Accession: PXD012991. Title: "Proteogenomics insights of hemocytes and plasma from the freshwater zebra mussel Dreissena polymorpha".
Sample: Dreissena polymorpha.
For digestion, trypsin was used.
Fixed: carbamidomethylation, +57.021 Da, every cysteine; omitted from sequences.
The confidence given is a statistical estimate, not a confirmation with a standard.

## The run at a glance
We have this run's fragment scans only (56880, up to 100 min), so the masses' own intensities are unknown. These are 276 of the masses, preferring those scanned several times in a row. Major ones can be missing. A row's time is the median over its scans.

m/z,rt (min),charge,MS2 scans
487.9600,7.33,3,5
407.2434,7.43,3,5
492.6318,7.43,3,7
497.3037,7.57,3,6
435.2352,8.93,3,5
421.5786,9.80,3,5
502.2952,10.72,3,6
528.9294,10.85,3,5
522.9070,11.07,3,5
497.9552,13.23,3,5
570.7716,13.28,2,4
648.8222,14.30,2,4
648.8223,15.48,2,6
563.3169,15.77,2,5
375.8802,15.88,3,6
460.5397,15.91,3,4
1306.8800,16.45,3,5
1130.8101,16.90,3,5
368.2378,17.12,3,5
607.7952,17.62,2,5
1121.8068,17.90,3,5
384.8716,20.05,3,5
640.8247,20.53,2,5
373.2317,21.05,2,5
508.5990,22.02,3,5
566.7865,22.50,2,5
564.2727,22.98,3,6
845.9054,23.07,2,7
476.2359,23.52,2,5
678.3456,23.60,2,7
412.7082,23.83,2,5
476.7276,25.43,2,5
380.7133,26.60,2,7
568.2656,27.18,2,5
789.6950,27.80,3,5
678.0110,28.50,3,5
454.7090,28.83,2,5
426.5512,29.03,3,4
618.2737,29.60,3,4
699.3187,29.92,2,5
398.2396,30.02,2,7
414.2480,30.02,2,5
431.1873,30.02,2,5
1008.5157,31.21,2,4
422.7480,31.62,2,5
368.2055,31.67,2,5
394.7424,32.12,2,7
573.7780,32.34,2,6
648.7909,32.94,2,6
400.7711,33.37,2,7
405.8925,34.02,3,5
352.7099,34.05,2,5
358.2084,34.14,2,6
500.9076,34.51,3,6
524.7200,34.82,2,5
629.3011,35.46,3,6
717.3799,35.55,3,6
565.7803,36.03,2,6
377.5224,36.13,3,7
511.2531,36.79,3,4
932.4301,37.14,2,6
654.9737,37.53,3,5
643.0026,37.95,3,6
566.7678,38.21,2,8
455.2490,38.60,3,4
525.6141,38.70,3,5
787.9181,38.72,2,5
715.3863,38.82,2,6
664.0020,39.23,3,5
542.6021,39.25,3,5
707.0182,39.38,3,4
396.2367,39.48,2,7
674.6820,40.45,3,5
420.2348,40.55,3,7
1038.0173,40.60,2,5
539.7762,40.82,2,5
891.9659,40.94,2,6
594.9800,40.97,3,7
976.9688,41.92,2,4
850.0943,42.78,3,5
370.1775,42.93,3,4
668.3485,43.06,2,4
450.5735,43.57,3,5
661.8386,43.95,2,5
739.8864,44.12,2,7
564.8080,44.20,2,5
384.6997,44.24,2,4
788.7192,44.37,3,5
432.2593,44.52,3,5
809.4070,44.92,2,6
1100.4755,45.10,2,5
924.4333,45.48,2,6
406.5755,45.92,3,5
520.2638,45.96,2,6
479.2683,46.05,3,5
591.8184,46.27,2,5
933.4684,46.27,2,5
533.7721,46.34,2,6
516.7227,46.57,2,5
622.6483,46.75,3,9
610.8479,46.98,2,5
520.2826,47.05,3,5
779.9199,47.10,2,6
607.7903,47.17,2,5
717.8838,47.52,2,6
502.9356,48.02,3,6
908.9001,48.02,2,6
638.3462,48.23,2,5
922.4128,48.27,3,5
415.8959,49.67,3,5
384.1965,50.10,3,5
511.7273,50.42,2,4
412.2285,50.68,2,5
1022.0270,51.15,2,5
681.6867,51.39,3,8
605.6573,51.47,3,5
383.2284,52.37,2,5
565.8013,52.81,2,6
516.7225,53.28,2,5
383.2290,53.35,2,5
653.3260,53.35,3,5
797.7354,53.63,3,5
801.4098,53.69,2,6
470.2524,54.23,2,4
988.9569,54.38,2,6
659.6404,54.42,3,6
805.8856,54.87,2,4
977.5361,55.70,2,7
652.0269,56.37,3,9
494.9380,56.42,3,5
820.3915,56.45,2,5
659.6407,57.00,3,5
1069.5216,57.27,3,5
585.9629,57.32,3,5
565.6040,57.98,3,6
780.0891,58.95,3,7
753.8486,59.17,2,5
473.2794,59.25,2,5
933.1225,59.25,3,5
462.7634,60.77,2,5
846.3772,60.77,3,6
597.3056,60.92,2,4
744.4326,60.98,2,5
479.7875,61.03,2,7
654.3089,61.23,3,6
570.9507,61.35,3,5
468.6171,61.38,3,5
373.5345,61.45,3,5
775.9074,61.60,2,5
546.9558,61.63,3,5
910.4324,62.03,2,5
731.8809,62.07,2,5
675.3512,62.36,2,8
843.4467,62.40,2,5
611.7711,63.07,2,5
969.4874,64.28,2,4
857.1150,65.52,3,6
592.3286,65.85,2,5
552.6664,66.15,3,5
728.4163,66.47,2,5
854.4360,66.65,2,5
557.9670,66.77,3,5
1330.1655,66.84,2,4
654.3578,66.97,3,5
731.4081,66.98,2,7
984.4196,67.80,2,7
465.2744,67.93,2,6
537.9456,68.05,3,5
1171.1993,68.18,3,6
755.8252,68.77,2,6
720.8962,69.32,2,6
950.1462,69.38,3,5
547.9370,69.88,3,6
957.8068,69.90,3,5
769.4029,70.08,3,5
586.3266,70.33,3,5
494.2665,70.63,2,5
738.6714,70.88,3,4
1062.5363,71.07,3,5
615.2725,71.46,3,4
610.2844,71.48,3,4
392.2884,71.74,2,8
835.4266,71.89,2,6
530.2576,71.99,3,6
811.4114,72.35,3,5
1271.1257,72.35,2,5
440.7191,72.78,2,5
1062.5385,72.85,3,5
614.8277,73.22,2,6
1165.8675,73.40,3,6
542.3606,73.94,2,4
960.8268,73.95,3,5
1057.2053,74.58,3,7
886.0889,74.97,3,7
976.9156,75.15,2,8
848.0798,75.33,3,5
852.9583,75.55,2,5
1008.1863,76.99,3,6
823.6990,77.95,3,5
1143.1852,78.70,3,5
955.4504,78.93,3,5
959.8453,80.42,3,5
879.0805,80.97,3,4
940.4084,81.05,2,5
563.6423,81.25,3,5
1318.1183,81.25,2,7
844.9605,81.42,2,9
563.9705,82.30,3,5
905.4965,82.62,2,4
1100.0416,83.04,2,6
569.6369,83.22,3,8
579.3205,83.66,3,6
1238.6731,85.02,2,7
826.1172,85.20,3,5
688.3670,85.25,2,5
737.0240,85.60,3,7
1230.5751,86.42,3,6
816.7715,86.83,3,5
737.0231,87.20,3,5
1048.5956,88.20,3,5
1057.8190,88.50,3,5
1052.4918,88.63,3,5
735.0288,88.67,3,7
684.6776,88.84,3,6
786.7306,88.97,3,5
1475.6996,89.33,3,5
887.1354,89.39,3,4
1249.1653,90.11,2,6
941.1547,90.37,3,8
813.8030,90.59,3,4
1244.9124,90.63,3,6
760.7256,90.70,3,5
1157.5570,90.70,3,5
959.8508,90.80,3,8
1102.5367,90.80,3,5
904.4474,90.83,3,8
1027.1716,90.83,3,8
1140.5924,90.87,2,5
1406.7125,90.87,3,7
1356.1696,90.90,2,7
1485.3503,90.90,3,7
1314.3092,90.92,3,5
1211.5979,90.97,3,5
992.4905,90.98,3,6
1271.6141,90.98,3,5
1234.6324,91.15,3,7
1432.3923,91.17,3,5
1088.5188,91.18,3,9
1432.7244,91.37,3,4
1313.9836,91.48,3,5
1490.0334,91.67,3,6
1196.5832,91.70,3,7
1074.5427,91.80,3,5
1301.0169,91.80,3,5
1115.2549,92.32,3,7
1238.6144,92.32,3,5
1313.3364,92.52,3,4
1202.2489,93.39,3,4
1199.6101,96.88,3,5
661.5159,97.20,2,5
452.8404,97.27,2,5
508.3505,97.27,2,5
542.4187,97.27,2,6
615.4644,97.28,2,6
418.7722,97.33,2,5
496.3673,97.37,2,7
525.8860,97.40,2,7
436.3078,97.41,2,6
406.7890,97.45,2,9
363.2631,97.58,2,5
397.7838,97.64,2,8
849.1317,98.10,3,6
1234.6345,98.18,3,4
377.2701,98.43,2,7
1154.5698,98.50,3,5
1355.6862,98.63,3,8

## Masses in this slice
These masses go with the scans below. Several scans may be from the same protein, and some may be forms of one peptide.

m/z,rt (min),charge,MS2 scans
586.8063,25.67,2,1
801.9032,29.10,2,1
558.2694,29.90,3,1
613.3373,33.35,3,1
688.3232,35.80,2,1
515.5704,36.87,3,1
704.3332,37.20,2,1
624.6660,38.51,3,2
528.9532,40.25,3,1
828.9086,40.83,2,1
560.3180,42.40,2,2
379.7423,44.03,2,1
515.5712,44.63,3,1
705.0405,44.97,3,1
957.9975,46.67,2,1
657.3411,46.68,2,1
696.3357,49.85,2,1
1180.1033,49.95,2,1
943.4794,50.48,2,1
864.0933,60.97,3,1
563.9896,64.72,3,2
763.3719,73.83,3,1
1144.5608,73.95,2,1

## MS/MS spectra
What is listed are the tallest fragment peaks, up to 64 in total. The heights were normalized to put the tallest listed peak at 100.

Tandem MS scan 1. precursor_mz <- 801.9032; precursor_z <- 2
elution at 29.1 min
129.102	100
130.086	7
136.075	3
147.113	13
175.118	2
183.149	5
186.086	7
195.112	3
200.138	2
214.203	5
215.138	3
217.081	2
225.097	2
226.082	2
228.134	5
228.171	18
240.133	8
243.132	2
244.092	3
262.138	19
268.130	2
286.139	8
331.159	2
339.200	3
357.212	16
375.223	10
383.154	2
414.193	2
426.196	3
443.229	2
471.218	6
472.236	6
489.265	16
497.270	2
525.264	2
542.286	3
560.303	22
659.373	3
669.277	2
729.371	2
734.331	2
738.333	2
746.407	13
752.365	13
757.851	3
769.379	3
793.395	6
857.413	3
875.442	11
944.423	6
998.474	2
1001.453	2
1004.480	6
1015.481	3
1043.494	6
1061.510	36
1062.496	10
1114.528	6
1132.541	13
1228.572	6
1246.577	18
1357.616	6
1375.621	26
Proposed peptide: VKENAGEESVANLDK
Confidence: almost certain, 99%
Next best: none
Source protein: succinate dehydrogenase (DPMN_021450, A0A9D4NM66)
Assignments:
- 147.113: y1
- 262.138: y2
- 375.223: y3
- 489.265: y4
- 560.303: y5
- 659.373: y6
- 746.407: y7
- 875.442: y8
- 1004.480: y9
- 1061.510: y10
- 1132.541: y11
- 1246.577: y12
- 1375.621: y13
- 752.365: y14^2
- 228.171: b2
- 357.212: b3
- 542.286: b5
- 857.413: b8
- 944.423: b9
- 1043.494: b10
- 1114.528: b11
- 1228.572: b12
- 129.102: y1-H2O
- 130.086: y1-NH3
- 472.236: y4-NH3
- 729.371: y7-NH3
- 1357.616: y13-H2O
- 339.200: b3-H2O
- 525.264: b5-NH3
- 793.395: precursor-NH3^2
- 186.086: int. NA
- 200.138: int. NL-CO
- 217.081: int. ES
- 226.082: int. EN-H2O
- 228.134: int. NL
- 244.092: int. EN
- 414.193: int. ANLD

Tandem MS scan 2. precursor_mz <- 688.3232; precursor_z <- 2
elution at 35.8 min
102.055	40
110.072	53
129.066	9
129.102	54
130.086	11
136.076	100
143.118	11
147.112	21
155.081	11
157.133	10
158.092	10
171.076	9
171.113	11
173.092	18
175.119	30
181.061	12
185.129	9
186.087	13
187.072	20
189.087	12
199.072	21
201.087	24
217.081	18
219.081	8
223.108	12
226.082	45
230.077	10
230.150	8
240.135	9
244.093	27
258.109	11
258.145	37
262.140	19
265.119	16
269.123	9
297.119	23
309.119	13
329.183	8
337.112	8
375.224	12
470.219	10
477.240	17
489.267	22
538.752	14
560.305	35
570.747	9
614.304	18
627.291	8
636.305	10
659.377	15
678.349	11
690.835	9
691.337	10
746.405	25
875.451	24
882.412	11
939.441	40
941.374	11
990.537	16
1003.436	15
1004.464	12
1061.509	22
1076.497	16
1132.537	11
Against scan 1, this peptide measures about 227.16 Da lighter. Shared peaks include scan 1's y3, y4, y5, y6, y7, y8, y10 and y11.
Proposed peptide: ENAGEESVANLDK
Confidence: almost certain, 99%
Next best: none
Source protein: succinate dehydrogenase (DPMN_021450, A0A9D4NM66)
Assignments:
- 147.112: y1
- 262.140: y2
- 375.224: y3
- 489.267: y4
- 560.305: y5
- 659.377: y6
- 746.405: y7
- 875.451: y8
- 1061.509: y10
- 1132.537: y11
- 244.093: b2
- 129.102: y1-H2O
- 130.086: y1-NH3
- 226.082: b2-H2O
- 297.119: b3-H2O
- 102.055: a1
- 240.135: int. SVA-H2O
- 258.109: int. AGE
- 258.145: int. SVA

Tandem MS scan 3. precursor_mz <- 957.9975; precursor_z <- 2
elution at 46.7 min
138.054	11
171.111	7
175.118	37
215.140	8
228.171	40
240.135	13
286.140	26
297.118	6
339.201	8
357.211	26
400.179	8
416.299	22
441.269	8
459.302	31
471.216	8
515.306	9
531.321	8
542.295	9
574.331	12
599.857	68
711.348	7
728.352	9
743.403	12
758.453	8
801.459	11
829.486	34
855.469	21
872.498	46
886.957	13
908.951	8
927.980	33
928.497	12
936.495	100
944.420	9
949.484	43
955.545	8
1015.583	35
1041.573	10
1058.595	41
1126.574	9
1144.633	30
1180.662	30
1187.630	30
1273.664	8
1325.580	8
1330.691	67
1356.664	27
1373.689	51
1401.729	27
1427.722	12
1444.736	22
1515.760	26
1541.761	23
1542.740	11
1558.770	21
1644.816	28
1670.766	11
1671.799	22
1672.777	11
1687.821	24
Compared with scan 1, this peptide measures about 312.19 Da heavier. Recurring here: that scan's b2, b3, b5 and b9. Moved by the same mass: that scan's y1 to 459.302 (y3 here), y2 to 574.331 (y4 here), y4 to 801.459 (y6 here), y5 to 872.498 (y7 here), y7 to 1058.595 (y9 here).
Proposed peptide: VKENAGEESVANLDK(carb)LR
Confidence: highly likely, 85%
Next best: none of these [less likely, 15%]
Source protein: succinate dehydrogenase (DPMN_021450, A0A9D4NM66)
Assignments:
- 175.118: y1
- 459.302: y3
- 574.331: y4
- 801.459: y6
- 872.498: y7
- 1058.595: y9
- 1187.630: y10
- 1373.689: y12
- 1444.736: y13
- 1558.770: y14
- 1687.821: y15
- 228.171: b2
- 357.211: b3
- 542.295: b5
- 728.352: b7
- 944.420: b9
- 855.469: y7-NH3
- 1041.573: y9-NH3
- 1356.664: y12-NH3
- 1427.722: y13-NH3
- 1541.761: y14-NH3
- 1670.766: y15-NH3
- 339.201: b3-H2O
- 949.484: precursor-NH3^2
- 171.111: int. VA

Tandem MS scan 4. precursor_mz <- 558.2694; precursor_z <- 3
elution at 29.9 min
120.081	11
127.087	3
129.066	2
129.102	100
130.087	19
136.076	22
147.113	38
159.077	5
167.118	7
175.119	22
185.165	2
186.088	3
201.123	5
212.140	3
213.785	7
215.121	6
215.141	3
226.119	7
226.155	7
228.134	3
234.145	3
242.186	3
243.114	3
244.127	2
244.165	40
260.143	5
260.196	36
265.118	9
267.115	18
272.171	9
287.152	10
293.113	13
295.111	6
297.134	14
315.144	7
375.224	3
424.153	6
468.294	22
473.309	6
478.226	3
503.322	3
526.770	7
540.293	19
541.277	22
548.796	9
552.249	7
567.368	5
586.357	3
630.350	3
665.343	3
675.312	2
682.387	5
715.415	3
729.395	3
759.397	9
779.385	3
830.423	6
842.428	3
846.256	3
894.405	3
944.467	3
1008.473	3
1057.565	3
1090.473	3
Proposed peptide: KMYELNDEM(ox)KDIK
Confidence: almost certain, 99%
Next best: none
Source protein: succinate dehydrogenase (DPMN_021450, A0A9D4NM66)
Assignments:
- 147.113: y1
- 260.196: y2
- 375.224: y3
- 503.322: y4
- 1008.473: y8
- 260.143: b2
- 552.249: b4
- 665.343: b5
- 779.385: b6
- 894.405: b7
- 129.102: y1-H2O
- 130.087: y1-NH3
- 242.186: y2-H2O
- 586.357: y5-CH4SO
- 830.423: y7-CH4SO
- 944.467: y8-CH4SO
- 243.114: b2-NH3
- 424.153: int. MYE
- 136.076: imm. Y

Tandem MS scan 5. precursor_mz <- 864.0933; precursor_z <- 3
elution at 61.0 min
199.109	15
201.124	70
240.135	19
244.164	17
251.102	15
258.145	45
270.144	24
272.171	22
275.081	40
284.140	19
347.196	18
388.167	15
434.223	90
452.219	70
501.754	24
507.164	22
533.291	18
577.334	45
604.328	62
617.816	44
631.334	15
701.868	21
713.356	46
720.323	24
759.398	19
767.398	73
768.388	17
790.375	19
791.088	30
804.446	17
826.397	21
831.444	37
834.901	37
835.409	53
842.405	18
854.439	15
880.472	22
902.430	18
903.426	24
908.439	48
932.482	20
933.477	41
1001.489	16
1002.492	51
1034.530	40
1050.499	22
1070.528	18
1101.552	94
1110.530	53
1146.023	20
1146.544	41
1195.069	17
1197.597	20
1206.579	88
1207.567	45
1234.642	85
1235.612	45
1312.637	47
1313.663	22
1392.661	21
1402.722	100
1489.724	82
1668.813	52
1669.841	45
Proposed peptide: IGICHGHQVVPWGDTESLAMVQR
Confidence: almost certain, 99%
Next best: none
Source protein: Vacuolar protein sorting-associated protein 29 (DPMN_033991, A0A9D4M724)
Assignments:
- 533.291: y4
- 604.328: y5
- 804.446: y7
- 933.477: y8
- 1034.530: y9
- 1206.579: y11
- 1392.661: y12
- 1489.724: y13
- 908.439: y16^2
- 826.397: y22^3
- 903.426: b8
- 452.219: b8^2
- 1002.492: b9
- 501.754: b9^2
- 1101.552: b10
- 1669.841: y15-H2O
- 835.409: y15-H2O^2

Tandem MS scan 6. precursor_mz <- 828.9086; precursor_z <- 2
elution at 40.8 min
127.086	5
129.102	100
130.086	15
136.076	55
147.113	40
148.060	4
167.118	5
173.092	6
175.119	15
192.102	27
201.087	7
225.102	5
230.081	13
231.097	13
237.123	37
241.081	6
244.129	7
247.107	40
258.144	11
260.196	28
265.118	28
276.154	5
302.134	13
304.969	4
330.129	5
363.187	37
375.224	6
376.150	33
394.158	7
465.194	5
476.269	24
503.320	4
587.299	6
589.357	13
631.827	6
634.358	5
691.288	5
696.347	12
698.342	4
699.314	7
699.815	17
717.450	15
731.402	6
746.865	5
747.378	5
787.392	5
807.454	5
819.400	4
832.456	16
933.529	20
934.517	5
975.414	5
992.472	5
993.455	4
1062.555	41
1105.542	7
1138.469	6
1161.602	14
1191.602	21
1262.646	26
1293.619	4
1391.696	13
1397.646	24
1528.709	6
Against scan 4, this peptide measures about 15.98 Da lighter. Shared peaks include that scan's y1, y2, y3 and y4. Moved by the same mass: scan 4's y8 to 992.472.
Proposed peptide: KMYELNDEMKDIK
Confidence: highly likely, 90%
Next best: none
Source protein: succinate dehydrogenase (DPMN_021450, A0A9D4NM66)
Assignments:
- 147.113: y1
- 260.196: y2
- 375.224: y3
- 503.320: y4
- 634.358: y5
- 992.472: y8
- 1105.542: y9
- 1397.646: y11
- 1528.709: y12
- 699.314: b11^2
- 129.102: y1-H2O
- 130.086: y1-NH3
- 136.076: imm. Y
Probably mixed in: YTEAEETDKILSEK, 2+, precursor 828.40. Ions: b2 265.118, y2 276.154, y3 363.187, b3 394.158, b4 465.194, y4 476.269, y5 589.357, y6 717.450, y8 933.529, y11 1262.646, b11 1293.619, y12 1391.696

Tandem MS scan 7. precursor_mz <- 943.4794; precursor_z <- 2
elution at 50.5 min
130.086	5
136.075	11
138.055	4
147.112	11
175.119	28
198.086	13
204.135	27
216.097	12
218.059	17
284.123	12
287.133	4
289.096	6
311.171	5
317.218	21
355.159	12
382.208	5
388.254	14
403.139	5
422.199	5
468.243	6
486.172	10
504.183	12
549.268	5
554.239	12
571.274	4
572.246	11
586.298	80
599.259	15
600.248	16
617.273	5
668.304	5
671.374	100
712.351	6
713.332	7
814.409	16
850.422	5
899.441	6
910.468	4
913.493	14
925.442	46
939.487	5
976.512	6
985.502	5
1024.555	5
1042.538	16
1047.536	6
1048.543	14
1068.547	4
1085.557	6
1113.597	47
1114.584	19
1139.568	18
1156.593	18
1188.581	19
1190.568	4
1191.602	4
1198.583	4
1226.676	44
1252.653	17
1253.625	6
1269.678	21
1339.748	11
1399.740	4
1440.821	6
Proposed peptide: GCANTIIAENK(carb)PGEAIGK
Confidence: highly likely, 85%
Next best: none of these [less likely, 15%]
Source protein: succinate dehydrogenase (DPMN_021450, A0A9D4NM66)
Assignments:
- 147.112: y1
- 204.135: y2
- 317.218: y3
- 388.254: y4
- 671.374: y7
- 1085.557: y10
- 1156.593: y11
- 1269.678: y12
- 218.059: b2
- 289.096: b3
- 403.139: b4
- 504.183: b5
- 617.273: b6
- 130.086: y1-NH3
- 939.487: y9-NH3
- 1139.568: y11-NH3
- 1252.653: y12-NH3
- 486.172: b5-H2O
- 599.259: b6-H2O
- 600.248: b6-NH3
- 713.332: b7-NH3
- 198.086: int. NT-H2O
- 216.097: int. NT
- 284.123: int. PGE
- 287.133: int. ANT
- 355.159: int. PGEA
- 468.243: int. PGEAI

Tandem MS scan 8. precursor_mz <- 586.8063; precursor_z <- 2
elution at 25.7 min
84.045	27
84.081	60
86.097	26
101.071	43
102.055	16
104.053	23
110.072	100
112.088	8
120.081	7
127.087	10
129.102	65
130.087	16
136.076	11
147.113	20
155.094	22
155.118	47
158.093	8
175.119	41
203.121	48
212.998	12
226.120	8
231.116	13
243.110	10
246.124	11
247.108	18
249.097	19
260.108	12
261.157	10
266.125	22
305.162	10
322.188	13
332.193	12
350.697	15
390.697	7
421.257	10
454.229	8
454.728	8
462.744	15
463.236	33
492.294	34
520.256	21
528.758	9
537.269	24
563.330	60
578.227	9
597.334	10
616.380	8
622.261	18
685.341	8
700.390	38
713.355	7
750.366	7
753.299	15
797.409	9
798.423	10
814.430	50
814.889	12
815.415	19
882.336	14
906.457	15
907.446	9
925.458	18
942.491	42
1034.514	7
Proposed peptide: VMQNHAAVFR
Confidence: almost certain, 99%
Next best: none
Source protein: succinate dehydrogenase (DPMN_021450, A0A9D4NM66)
Assignments:
- 175.119: y1
- 322.188: y2
- 421.257: y3
- 492.294: y4
- 563.330: y5
- 700.390: y6
- 350.697: y6^2
- 814.430: y7
- 942.491: y8
- 537.269: y9^2
- 231.116: b2
- 158.093: y1-NH3
- 305.162: y2-NH3
- 797.409: y7-NH3
- 925.458: y8-NH3
- 463.236: y8-NH3^2
- 528.758: y9-NH3^2
- 203.121: a2
- 243.110: int. QN
- 260.108: int. MQ
- 84.045: imm. Q-NH3
- 101.071: imm. Q
- 104.053: imm. M
- 110.072: imm. H
- 112.088: imm. R-NH3
- 120.081: imm. F

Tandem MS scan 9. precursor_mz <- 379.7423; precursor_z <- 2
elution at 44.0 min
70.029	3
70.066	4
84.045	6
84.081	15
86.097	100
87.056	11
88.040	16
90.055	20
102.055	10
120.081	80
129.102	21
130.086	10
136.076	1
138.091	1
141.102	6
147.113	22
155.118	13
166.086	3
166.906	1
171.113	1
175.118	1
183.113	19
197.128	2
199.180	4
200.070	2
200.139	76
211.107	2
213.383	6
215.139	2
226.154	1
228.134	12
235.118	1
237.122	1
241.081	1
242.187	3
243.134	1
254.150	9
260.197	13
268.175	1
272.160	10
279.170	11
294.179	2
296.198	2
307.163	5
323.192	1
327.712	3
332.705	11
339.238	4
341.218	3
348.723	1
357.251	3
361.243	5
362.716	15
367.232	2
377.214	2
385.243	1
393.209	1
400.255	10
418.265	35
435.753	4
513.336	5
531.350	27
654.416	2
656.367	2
Proposed peptide: NLIGTLK
Confidence: more likely than not, 80%
Next best: none of these [less likely, 20%]
Source protein: Large ribosomal subunit protein uL11 (DPMN_014329, A0A9D4N733), if the peptide is right
Assignments:
- 147.113: y1
- 260.197: y2
- 361.243: y3
- 418.265: y4
- 531.350: y5
- 228.134: b2
- 341.218: b3
- 129.102: y1-H2O
- 130.086: y1-NH3
- 242.187: y2-H2O
- 400.255: y4-H2O
- 513.336: y5-H2O
- 211.107: b2-NH3
- 87.056: a1
- 200.139: a2
- 171.113: int. IG
- 197.128: int. TL-H2O
- 215.139: int. TL
- 254.150: int. IGT-H2O
- 272.160: int. IGT
- 385.243: int. LIGT
- 84.081: imm. K-NH3
- 86.097: imm. L/I

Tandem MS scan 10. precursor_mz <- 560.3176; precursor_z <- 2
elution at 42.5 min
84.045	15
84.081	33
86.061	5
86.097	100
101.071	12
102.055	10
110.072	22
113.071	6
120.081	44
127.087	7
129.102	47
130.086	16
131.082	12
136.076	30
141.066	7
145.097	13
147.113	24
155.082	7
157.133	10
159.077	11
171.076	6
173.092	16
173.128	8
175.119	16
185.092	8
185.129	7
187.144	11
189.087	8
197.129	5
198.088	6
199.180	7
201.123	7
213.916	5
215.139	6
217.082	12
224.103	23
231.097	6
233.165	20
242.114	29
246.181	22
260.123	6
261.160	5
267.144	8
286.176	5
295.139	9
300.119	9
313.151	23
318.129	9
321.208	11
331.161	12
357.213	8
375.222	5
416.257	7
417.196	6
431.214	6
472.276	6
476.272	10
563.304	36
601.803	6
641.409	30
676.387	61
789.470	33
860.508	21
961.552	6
Proposed peptide: GTTAILSTEVK
Confidence: almost certain, 99%
Next best: none
Source protein: proteasome endopeptidase complex (DPMN_149697, A0A9D4J2N7)
Assignments:
- 147.113: y1
- 246.181: y2
- 375.222: y3
- 476.272: y4
- 563.304: y5
- 676.387: y6
- 789.470: y7
- 860.508: y8
- 961.552: y9
- 159.077: b2
- 260.123: b3
- 331.161: b4
- 129.102: y1-H2O
- 130.086: y1-NH3
- 357.213: y3-H2O
- 472.276: y9-H2O^2
- 141.066: b2-H2O
- 242.114: b3-H2O
- 313.151: b4-H2O
- 131.082: a2
- 145.097: int. TA-CO
- 155.082: int. TA-H2O
- 157.133: int. AI-CO
- 171.076: int. ST-H2O
- 173.092: int. TA
- 173.128: int. LS-CO
- 185.129: int. AI
- 189.087: int. ST
- 201.123: int. LS
- 231.097: int. TE
- 286.176: int. TAI
- 300.119: int. STE-H2O
- 318.129: int. STE
- 417.196: int. STEV
- 431.214: int. LSTE
- 84.045: imm. E-H2O
- 84.081: imm. K-NH3
- 86.097: imm. L/I
- 102.055: imm. E

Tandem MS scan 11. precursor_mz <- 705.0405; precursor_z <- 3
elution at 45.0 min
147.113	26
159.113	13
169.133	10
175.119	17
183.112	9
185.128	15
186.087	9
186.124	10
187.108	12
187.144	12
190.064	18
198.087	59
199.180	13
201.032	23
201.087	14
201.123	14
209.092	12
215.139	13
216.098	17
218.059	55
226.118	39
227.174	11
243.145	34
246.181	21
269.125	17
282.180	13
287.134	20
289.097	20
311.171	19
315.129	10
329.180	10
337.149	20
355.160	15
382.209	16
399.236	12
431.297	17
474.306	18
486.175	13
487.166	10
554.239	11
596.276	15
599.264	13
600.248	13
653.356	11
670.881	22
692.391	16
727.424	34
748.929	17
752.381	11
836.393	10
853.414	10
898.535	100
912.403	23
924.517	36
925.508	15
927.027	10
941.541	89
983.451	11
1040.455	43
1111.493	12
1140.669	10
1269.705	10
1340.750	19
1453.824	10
Proposed peptide: no peptide assigned

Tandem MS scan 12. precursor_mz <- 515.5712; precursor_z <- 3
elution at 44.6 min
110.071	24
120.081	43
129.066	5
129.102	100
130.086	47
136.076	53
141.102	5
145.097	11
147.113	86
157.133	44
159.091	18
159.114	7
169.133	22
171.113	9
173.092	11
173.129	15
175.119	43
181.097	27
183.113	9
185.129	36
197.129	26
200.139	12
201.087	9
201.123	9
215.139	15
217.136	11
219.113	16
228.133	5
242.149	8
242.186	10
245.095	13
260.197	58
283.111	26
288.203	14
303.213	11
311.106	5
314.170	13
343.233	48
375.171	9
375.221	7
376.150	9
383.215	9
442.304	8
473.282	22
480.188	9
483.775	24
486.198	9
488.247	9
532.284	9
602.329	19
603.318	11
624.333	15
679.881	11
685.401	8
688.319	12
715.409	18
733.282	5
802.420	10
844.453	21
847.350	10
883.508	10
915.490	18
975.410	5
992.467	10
Compared with scan 4, this peptide measures about 128.09 Da lighter. Recurring here: scan 4's y1, y2 and y3.
Proposed peptide: M(ox)YELNDEMKDIK
Confidence: highly likely, 90%
Next best: none
Source protein: succinate dehydrogenase (DPMN_021450, A0A9D4NM66)
Assignments:
- 147.113: y1
- 260.197: y2
- 375.221: y3
- 992.467: y8
- 311.106: b2
- 129.102: y1-H2O
- 130.086: y1-NH3
- 242.186: y2-H2O
- 376.150: b3-CH4SO
- 847.350: b7-CH4SO
- 283.111: a2
- 375.171: int. MKD
- 136.076: imm. Y
Probably mixed in: M(ox)PTGWVPVK, 2+, precursor 515.77. Ions: b2 245.095, y3 343.233, y4 442.304, y6 685.401, y8 883.508

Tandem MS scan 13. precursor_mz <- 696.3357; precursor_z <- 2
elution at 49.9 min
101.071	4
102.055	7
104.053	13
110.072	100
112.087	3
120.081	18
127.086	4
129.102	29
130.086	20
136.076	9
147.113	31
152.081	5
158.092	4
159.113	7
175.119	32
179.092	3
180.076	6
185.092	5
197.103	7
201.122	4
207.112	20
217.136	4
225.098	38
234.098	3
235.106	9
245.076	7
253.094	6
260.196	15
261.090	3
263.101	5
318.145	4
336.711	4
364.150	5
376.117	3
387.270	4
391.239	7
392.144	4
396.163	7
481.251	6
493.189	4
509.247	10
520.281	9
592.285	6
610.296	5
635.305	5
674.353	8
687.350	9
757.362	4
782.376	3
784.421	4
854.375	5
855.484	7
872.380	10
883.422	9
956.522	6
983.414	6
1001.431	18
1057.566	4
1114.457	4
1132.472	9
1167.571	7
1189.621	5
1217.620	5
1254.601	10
Proposed peptide: HSGNITFDEMIK
Confidence: almost certain, 99%
Next best: none
Source protein: Large ribosomal subunit protein uL11 (DPMN_014329, A0A9D4N733)
Assignments:
- 147.113: y1
- 260.196: y2
- 391.239: y3
- 520.281: y4
- 635.305: y5
- 782.376: y6
- 883.422: y7
- 1167.571: y10
- 1254.601: y11
- 225.098: b2
- 396.163: b4
- 509.247: b5
- 610.296: b6
- 757.362: b7
- 1001.431: b9
- 1132.472: b10
- 129.102: y1-H2O
- 130.086: y1-NH3
- 592.285: b6-H2O
- 854.375: b8-H2O
- 983.414: b9-H2O
- 1114.457: b10-H2O
- 197.103: a2
- 481.251: a5
- 235.106: int. FD-CO
- 245.076: int. DE
- 261.090: int. EM
- 263.101: int. FD
- 364.150: int. TFD
- 376.117: int. DEM
- 392.144: int. FDE
- 493.189: int. TFDE
- 102.055: imm. E
- 104.053: imm. M
- 110.072: imm. H
- 120.081: imm. F

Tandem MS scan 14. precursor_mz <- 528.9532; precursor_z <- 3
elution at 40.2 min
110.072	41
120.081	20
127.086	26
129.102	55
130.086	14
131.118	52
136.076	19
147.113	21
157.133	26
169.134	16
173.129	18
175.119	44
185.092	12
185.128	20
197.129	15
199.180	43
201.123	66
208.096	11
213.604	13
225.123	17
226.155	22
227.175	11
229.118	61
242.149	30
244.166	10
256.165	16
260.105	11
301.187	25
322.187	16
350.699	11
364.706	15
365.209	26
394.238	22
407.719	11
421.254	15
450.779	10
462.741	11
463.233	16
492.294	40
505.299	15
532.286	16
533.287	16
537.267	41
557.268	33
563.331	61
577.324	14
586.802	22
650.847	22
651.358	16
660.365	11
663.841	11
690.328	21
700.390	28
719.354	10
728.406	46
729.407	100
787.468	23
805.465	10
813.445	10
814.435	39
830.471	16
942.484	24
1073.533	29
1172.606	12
Relative to scan 8, the neutral mass is about 412.24 Da heavier. The peaks in common include that scan's y3, y4, y5, y6, y6^2, y7, y8 and y9^2.
Proposed peptide: LQK(carb)VMQNHAAVFR
Confidence: highly likely, 90%
Next best: none
Source protein: succinate dehydrogenase (DPMN_021450, A0A9D4NM66)
Assignments:
- 175.119: y1
- 322.187: y2
- 421.254: y3
- 492.294: y4
- 563.331: y5
- 700.390: y6
- 350.699: y6^2
- 814.435: y7
- 407.719: y7^2
- 942.484: y8
- 1073.533: y9
- 537.267: y9^2
- 1172.606: y10
- 586.802: y10^2
- 242.149: b2
- 463.233: y8-NH3^2
- 663.841: y11-NH3^2
- 225.123: b2-NH3
- 110.072: imm. H
- 120.081: imm. F

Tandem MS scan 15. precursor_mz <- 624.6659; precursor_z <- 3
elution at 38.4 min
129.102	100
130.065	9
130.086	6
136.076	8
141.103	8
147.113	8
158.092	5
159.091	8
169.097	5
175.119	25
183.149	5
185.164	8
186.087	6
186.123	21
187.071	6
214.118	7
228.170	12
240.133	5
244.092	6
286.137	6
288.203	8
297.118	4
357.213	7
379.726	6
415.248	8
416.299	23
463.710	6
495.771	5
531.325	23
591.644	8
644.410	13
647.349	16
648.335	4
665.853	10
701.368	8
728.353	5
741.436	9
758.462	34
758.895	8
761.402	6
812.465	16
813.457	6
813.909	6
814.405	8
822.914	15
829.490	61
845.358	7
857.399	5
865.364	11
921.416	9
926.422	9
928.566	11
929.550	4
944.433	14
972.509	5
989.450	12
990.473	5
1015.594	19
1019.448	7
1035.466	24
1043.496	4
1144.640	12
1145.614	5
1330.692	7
Compared with scan 3, this peptide measures about 43.00 Da lighter. Shared peaks include scan 3's b2, b3, b7, b9 and y1. Moved by the same mass: scan 3's y3 to 416.299, y4 to 531.325, y6 to 758.462, y7 to 829.490, y9 to 1015.594.
Proposed peptide: VKENAGEESVANLDKLR
Confidence: highly likely, 95%
Next best: none
Source protein: succinate dehydrogenase (DPMN_021450, A0A9D4NM66)
Assignments:
- 175.119: y1
- 288.203: y2
- 416.299: y3
- 531.325: y4
- 644.410: y5
- 758.462: y6
- 379.726: y6^2
- 829.490: y7
- 415.248: y7^2
- 928.566: y8
- 1015.594: y9
- 1144.640: y10
- 1330.692: y12
- 665.853: y12^2
- 701.368: y13^2
- 822.914: y15^2
- 591.644: y16^3
- 228.170: b2
- 357.213: b3
- 728.353: b7
- 857.399: b8
- 944.433: b9
- 1043.496: b10
- 158.092: y1-NH3
- 812.465: y7-NH3
- 813.909: y15-H2O^2
- 814.405: y15-NH3^2
- 926.422: b9-H2O
- 463.710: b9-H2O^2
- 186.087: int. NA
- 187.071: int. GE
- 244.092: int. EN

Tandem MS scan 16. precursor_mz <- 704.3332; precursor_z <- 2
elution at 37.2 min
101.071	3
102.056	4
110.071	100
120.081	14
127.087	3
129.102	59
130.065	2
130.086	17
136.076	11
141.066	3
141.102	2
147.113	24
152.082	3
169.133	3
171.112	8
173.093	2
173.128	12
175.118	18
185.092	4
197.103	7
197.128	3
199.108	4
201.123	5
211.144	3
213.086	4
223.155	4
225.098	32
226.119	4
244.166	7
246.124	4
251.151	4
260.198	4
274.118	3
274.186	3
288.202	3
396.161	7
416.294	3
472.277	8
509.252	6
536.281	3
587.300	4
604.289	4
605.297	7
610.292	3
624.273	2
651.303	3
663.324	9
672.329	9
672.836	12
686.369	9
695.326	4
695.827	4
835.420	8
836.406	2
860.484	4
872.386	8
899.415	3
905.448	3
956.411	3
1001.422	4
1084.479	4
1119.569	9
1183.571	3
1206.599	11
Against scan 13, the neutral mass is about 16.00 Da heavier. Shared peaks include that scan's b2, b4, b5, b6, b9, y1 and y2. Shifted by that mass: that scan's y4 to 536.281, y5 to 651.303, y7 to 899.415, y10 to 1183.571.
Proposed peptide: HSGNITFDEM(ox)IK
Confidence: almost certain, 99%
Next best: none
Source protein: Large ribosomal subunit protein uL11 (DPMN_014329, A0A9D4N733)
Assignments:
- 147.113: y1
- 260.198: y2
- 536.281: y4
- 651.303: y5
- 899.415: y7
- 1183.571: y10
- 225.098: b2
- 396.161: b4
- 509.252: b5
- 610.292: b6
- 872.386: b8
- 1001.422: b9
- 129.102: y1-H2O
- 130.086: y1-NH3
- 472.277: y4-CH4SO
- 587.300: y5-CH4SO
- 835.420: y7-CH4SO
- 1119.569: y10-CH4SO
- 1206.599: y11-CH4SO
- 197.103: a2
- 672.329: precursor-CH4SO^2
- 695.326: precursor-H2O^2
- 695.827: precursor-NH3^2
- 102.056: imm. E
- 110.071: imm. H
- 120.081: imm. F
- 672.836: precursor-CH4SO^2 13C

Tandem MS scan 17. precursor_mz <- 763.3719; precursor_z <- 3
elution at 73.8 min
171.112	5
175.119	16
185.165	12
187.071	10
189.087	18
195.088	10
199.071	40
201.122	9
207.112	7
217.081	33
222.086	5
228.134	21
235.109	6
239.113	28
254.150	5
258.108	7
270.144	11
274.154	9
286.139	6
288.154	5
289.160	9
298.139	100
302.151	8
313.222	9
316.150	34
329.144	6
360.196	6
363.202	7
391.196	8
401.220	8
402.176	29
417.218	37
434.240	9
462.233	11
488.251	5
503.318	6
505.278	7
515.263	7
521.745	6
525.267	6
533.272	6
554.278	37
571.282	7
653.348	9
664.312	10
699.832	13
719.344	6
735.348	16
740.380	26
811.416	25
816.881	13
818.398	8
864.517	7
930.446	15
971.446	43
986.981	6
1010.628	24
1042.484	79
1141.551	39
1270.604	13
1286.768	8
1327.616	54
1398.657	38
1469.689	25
Proposed peptide: DTVIGGLYAAGEVACASVHGANR
Confidence: almost certain, 99%
Next best: none
Source protein: succinate dehydrogenase (DPMN_021450, A0A9D4NM66)
Assignments:
- 175.119: y1
- 289.160: y2
- 360.196: y3
- 417.218: y4
- 554.278: y5
- 653.348: y6
- 740.380: y7
- 811.416: y8
- 971.446: y9
- 1042.484: y10
- 521.745: y10^2
- 1141.551: y11
- 571.282: y11^2
- 1270.604: y12
- 1327.616: y13
- 664.312: y13^2
- 1398.657: y14
- 699.832: y14^2
- 1469.689: y15
- 735.348: y15^2
- 816.881: y16^2
- 930.446: y19^2
- 986.981: y20^2
- 217.081: b2
- 316.150: b3
- 199.071: b2-H2O
- 298.139: b3-H2O
- 525.267: b6-H2O
- 189.087: a2
- 288.154: a3
- 171.112: int. IG
- 187.071: int. GE
- 195.088: int. HG
- 201.122: int. TV
- 207.112: int. YA-CO
- 228.134: int. IGG
- 235.109: int. YA
- 258.108: int. AGE
- 286.139: int. GEV
- 329.144: int. AAGE
- 391.196: int. GGLY

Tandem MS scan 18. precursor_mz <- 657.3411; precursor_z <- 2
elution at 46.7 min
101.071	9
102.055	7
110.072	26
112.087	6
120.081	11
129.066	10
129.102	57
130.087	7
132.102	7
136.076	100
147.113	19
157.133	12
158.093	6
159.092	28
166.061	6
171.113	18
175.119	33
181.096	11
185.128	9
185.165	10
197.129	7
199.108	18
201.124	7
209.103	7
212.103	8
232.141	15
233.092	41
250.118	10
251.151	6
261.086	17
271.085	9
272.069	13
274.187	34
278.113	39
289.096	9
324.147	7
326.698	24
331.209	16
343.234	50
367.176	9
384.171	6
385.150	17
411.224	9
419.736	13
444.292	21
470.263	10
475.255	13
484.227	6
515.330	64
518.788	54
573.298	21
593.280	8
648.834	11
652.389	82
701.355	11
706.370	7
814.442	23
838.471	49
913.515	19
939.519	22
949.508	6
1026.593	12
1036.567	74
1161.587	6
Proposed peptide: YNPTWHAIVGR
Confidence: almost certain, 99%
Next best: none
Source protein: Dynein light chain (DPMN_007222, A0A9D4MVU1)
Assignments:
- 175.119: y1
- 232.141: y2
- 331.209: y3
- 444.292: y4
- 515.330: y5
- 652.389: y6
- 326.698: y6^2
- 838.471: y7
- 419.736: y7^2
- 939.519: y8
- 470.263: y8^2
- 1036.567: y9
- 518.788: y9^2
- 278.113: b2
- 158.093: y1-NH3
- 411.224: y7-NH3^2
- 261.086: b2-NH3
- 250.118: a2
- 648.834: precursor-NH3^2
- 157.133: int. AI-CO
- 171.113: int. PT-CO
- 181.096: int. PT-H2O
- 185.128: int. AI
- 199.108: int. PT
- 209.103: int. HA
- 212.103: int. NP
- 324.147: int. WH
- 593.280: int. PTWHA
- 706.370: int. PTWHAI
- 110.072: imm. H
- 112.087: imm. R-NH3
- 136.076: imm. Y
- 159.092: imm. W

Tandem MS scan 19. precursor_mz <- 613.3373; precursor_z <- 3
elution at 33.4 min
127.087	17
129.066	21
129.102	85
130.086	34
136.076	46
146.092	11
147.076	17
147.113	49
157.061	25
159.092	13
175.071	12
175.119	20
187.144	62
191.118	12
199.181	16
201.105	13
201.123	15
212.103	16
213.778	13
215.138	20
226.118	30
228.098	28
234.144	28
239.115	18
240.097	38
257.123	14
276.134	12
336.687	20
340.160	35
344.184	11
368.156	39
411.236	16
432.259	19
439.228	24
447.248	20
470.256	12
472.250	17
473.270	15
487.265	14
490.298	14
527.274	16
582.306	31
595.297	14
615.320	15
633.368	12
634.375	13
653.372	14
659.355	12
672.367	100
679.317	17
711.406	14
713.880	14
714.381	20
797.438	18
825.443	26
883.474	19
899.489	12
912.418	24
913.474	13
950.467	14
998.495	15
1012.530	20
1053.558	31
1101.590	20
Proposed peptide: unknown

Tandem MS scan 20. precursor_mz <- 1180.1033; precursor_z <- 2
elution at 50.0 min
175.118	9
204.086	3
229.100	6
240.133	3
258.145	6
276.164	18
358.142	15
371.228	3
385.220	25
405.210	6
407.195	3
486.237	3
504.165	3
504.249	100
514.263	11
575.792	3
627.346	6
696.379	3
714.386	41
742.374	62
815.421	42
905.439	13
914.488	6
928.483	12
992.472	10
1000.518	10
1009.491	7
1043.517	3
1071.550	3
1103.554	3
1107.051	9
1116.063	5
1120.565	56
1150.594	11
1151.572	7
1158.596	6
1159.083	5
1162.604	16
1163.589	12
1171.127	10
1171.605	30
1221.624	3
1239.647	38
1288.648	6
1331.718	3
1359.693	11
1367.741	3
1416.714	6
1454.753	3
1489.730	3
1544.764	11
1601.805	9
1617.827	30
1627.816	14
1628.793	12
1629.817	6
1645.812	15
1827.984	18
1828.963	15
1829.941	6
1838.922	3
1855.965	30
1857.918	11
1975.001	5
Proposed peptide: RLDEIDYSKPAAGQTPLPMEK
Confidence: almost certain, 99%
Next best: none
Source protein: succinate dehydrogenase (DPMN_021450, A0A9D4NM66)
Assignments:
- 407.195: y3
- 504.249: y4
- 714.386: y6
- 1000.518: y9
- 1071.550: y10
- 1239.647: y12
- 1367.741: y13
- 1454.753: y14
- 1617.827: y15
- 1975.001: y18
- 385.220: b3
- 514.263: b4
- 627.346: b5
- 742.374: b6
- 905.439: b7
- 992.472: b8
- 1120.565: b9
- 1288.648: b11
- 1359.693: b12
- 1416.714: b13
- 1544.764: b14
- 1645.812: b15
- 1855.965: b17
- 928.483: b17^2
- 1107.051: b20^2
- 258.145: y2-H2O
- 486.237: y4-H2O
- 696.379: y6-H2O
- 1221.624: y12-H2O
- 1627.816: b15-H2O
- 1628.793: b15-NH3
- 1838.922: b17-NH3
- 1171.605: precursor-NH3^2
- 229.100: int. PM
- 240.133: int. PAA
- 358.142: int. PME

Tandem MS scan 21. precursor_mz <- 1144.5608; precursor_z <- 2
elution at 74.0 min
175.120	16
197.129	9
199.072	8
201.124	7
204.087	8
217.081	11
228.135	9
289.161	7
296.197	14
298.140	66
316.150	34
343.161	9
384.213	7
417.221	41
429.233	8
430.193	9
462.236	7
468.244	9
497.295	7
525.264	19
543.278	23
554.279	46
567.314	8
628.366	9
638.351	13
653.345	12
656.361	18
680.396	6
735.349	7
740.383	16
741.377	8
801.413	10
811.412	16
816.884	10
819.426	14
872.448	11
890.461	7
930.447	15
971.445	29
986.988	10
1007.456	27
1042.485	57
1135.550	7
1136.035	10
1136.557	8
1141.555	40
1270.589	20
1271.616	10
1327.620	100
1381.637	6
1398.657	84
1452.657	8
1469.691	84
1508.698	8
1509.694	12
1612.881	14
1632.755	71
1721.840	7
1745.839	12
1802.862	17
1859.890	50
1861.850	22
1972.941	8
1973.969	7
Same neutral mass as scan 17, at another charge and at about the same time. Shared peaks include scan 17's y12, y13, y14, y15, y15^2, y16^2, y19^2 and y20^2.
Proposed peptide: DTVIGGLYAAGEVACASVHGANR
Confidence: almost certain, 99%
Next best: none
Source protein: succinate dehydrogenase (DPMN_021450, A0A9D4NM66)
Assignments:
- 175.120: y1
- 289.161: y2
- 417.221: y4
- 554.279: y5
- 653.345: y6
- 740.383: y7
- 811.412: y8
- 971.445: y9
- 1042.485: y10
- 1141.555: y11
- 1270.589: y12
- 1327.620: y13
- 1398.657: y14
- 1469.691: y15
- 735.349: y15^2
- 1632.755: y16
- 816.884: y16^2
- 1745.839: y17
- 1802.862: y18
- 1859.890: y19
- 930.447: y19^2
- 986.988: y20^2
- 217.081: b2
- 316.150: b3
- 429.233: b4
- 543.278: b6
- 656.361: b7
- 819.426: b8
- 890.461: b9
- 1381.637: y14-NH3
- 1452.657: y15-NH3
- 199.072: b2-H2O
- 298.140: b3-H2O
- 468.244: b5-H2O
- 525.264: b6-H2O
- 638.351: b7-H2O
- 801.413: b8-H2O
- 872.448: b9-H2O
- 628.366: a7
- 1135.550: precursor-H2O^2
- 1136.035: precursor-NH3^2
- 201.124: int. TV
- 228.135: int. IGG

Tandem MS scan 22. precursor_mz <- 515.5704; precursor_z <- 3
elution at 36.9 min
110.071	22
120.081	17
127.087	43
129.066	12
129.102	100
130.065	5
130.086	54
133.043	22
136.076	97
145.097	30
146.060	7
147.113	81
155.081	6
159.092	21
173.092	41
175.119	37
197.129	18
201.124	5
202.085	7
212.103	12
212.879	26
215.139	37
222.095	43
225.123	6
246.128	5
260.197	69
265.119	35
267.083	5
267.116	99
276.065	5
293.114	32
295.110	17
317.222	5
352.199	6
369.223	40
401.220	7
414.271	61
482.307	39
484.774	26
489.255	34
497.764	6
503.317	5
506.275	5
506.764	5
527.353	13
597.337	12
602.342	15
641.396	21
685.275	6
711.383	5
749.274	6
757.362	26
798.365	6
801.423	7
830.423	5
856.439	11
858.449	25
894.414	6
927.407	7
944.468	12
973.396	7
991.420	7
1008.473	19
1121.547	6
Relative to scan 4, this peptide measures about 128.10 Da lighter. Recurring here: scan 4's y1, y2, y4 and y8.
Proposed peptide: MYELNDEM(ox)KDIK
Confidence: almost certain, 99%
Next best: none
Source protein: succinate dehydrogenase (DPMN_021450, A0A9D4NM66)
Assignments:
- 147.113: y1
- 260.197: y2
- 503.317: y4
- 894.414: y7
- 1008.473: y8
- 1121.547: y9
- 295.110: b2
- 129.102: y1-H2O
- 130.086: y1-NH3
- 830.423: y7-CH4SO
- 944.468: y8-CH4SO
- 749.274: b6-NH3
- 267.116: a2
- 136.076: imm. Y
Probably mixed in: TAVCDIPPR, 2+, precursor 514.76. Ions: b2 173.092, y1 175.119, y3 369.223, y4 482.307, y5 597.337, y6 757.362

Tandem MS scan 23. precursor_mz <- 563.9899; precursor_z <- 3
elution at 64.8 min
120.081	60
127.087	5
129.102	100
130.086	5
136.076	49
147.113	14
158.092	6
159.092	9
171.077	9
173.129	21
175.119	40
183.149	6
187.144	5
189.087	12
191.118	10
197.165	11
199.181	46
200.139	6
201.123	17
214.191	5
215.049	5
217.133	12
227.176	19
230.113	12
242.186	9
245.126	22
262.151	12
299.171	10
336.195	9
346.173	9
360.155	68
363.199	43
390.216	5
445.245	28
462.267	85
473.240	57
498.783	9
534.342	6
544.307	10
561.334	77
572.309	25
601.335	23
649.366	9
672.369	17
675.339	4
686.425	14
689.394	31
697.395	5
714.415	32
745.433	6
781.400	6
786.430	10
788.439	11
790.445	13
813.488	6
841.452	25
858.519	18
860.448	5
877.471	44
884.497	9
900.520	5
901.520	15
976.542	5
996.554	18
Proposed peptide: KIPFDIVSTQVVTSR
Confidence: almost certain, 99%
Next best: none
Source protein: proteasome endopeptidase complex (DPMN_149697, A0A9D4J2N7)
Assignments:
- 175.119: y1
- 262.151: y2
- 363.199: y3
- 462.267: y4
- 561.334: y5
- 689.394: y6
- 790.445: y7
- 877.471: y8
- 976.542: y9
- 242.186: b2
- 601.335: b5
- 714.415: b6
- 813.488: b7
- 900.520: b8
- 158.092: y1-NH3
- 245.126: y2-NH3
- 346.173: y3-NH3
- 445.245: y4-NH3
- 544.307: y5-NH3
- 672.369: y6-NH3
- 336.195: y6-H2O^2
- 860.448: y8-NH3
- 697.395: b6-NH3
- 214.191: a2
- 686.425: a6
- 171.077: int. ST-H2O
- 173.129: int. VT-CO
- 189.087: int. ST
- 201.123: int. VT
- 230.113: int. TQ
- 360.155: int. PFD
- 473.240: int. IPFD
- 572.309: int. PFDIV
- 120.081: imm. F

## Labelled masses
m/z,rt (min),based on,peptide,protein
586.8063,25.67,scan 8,VMQNHAAVFR,succinate dehydrogenase (A0A9D4NM66)
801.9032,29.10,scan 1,VKENAGEESVANLDK,succinate dehydrogenase (A0A9D4NM66)
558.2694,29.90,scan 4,KMYELNDEM(ox)KDIK,succinate dehydrogenase (A0A9D4NM66)
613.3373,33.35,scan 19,no label,-
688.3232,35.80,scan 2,ENAGEESVANLDK,succinate dehydrogenase (A0A9D4NM66)
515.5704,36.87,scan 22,MYELNDEM(ox)KDIK,succinate dehydrogenase (A0A9D4NM66)
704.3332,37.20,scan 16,HSGNITFDEM(ox)IK,Large ribosomal subunit protein uL11 (A0A9D4N733)
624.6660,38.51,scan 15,VKENAGEESVANLDKLR,succinate dehydrogenase (A0A9D4NM66)
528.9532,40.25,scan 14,LQK(carb)VMQNHAAVFR,succinate dehydrogenase (A0A9D4NM66)
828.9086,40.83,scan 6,KMYELNDEMKDIK,succinate dehydrogenase (A0A9D4NM66)
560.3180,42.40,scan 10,GTTAILSTEVK,proteasome endopeptidase complex (A0A9D4J2N7)
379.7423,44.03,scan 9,NLIGTLK (uncertain),"Large ribosomal subunit protein uL11 (A0A9D4N733), if the peptide is right"
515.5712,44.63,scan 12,M(ox)YELNDEMKDIK,succinate dehydrogenase (A0A9D4NM66)
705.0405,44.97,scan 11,no label,-
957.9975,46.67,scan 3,VKENAGEESVANLDK(carb)LR,succinate dehydrogenase (A0A9D4NM66)
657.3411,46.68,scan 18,YNPTWHAIVGR,Dynein light chain (A0A9D4MVU1)
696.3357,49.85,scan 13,HSGNITFDEMIK,Large ribosomal subunit protein uL11 (A0A9D4N733)
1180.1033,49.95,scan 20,RLDEIDYSKPAAGQTPLPMEK,succinate dehydrogenase (A0A9D4NM66)
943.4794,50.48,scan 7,GCANTIIAENK(carb)PGEAIGK,succinate dehydrogenase (A0A9D4NM66)
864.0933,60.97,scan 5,IGICHGHQVVPWGDTESLAMVQR,Vacuolar protein sorting-associated protein 29 (A0A9D4M724)
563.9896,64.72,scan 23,KIPFDIVSTQVVTSR,proteasome endopeptidase complex (A0A9D4J2N7)
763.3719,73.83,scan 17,DTVIGGLYAAGEVACASVHGANR,succinate dehydrogenase (A0A9D4NM66)
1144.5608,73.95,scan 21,DTVIGGLYAAGEVACASVHGANR,succinate dehydrogenase (A0A9D4NM66)

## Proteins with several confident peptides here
- Scans 1, 2, 3, 4, 6, 7, 8, 12, 14, 15, 17, 20, 21 and 22: 10 peptides of succinate dehydrogenase (DPMN_021450, A0A9D4NM66). These scans cover residues 22-44, 59-93, 108-120, 131-143 and 193-213 of its 256 residues.
- Scans 10 and 23: 2 peptides of proteasome endopeptidase complex (DPMN_149697, A0A9D4J2N7). These scans cover residues 198-223 of its 231 residues.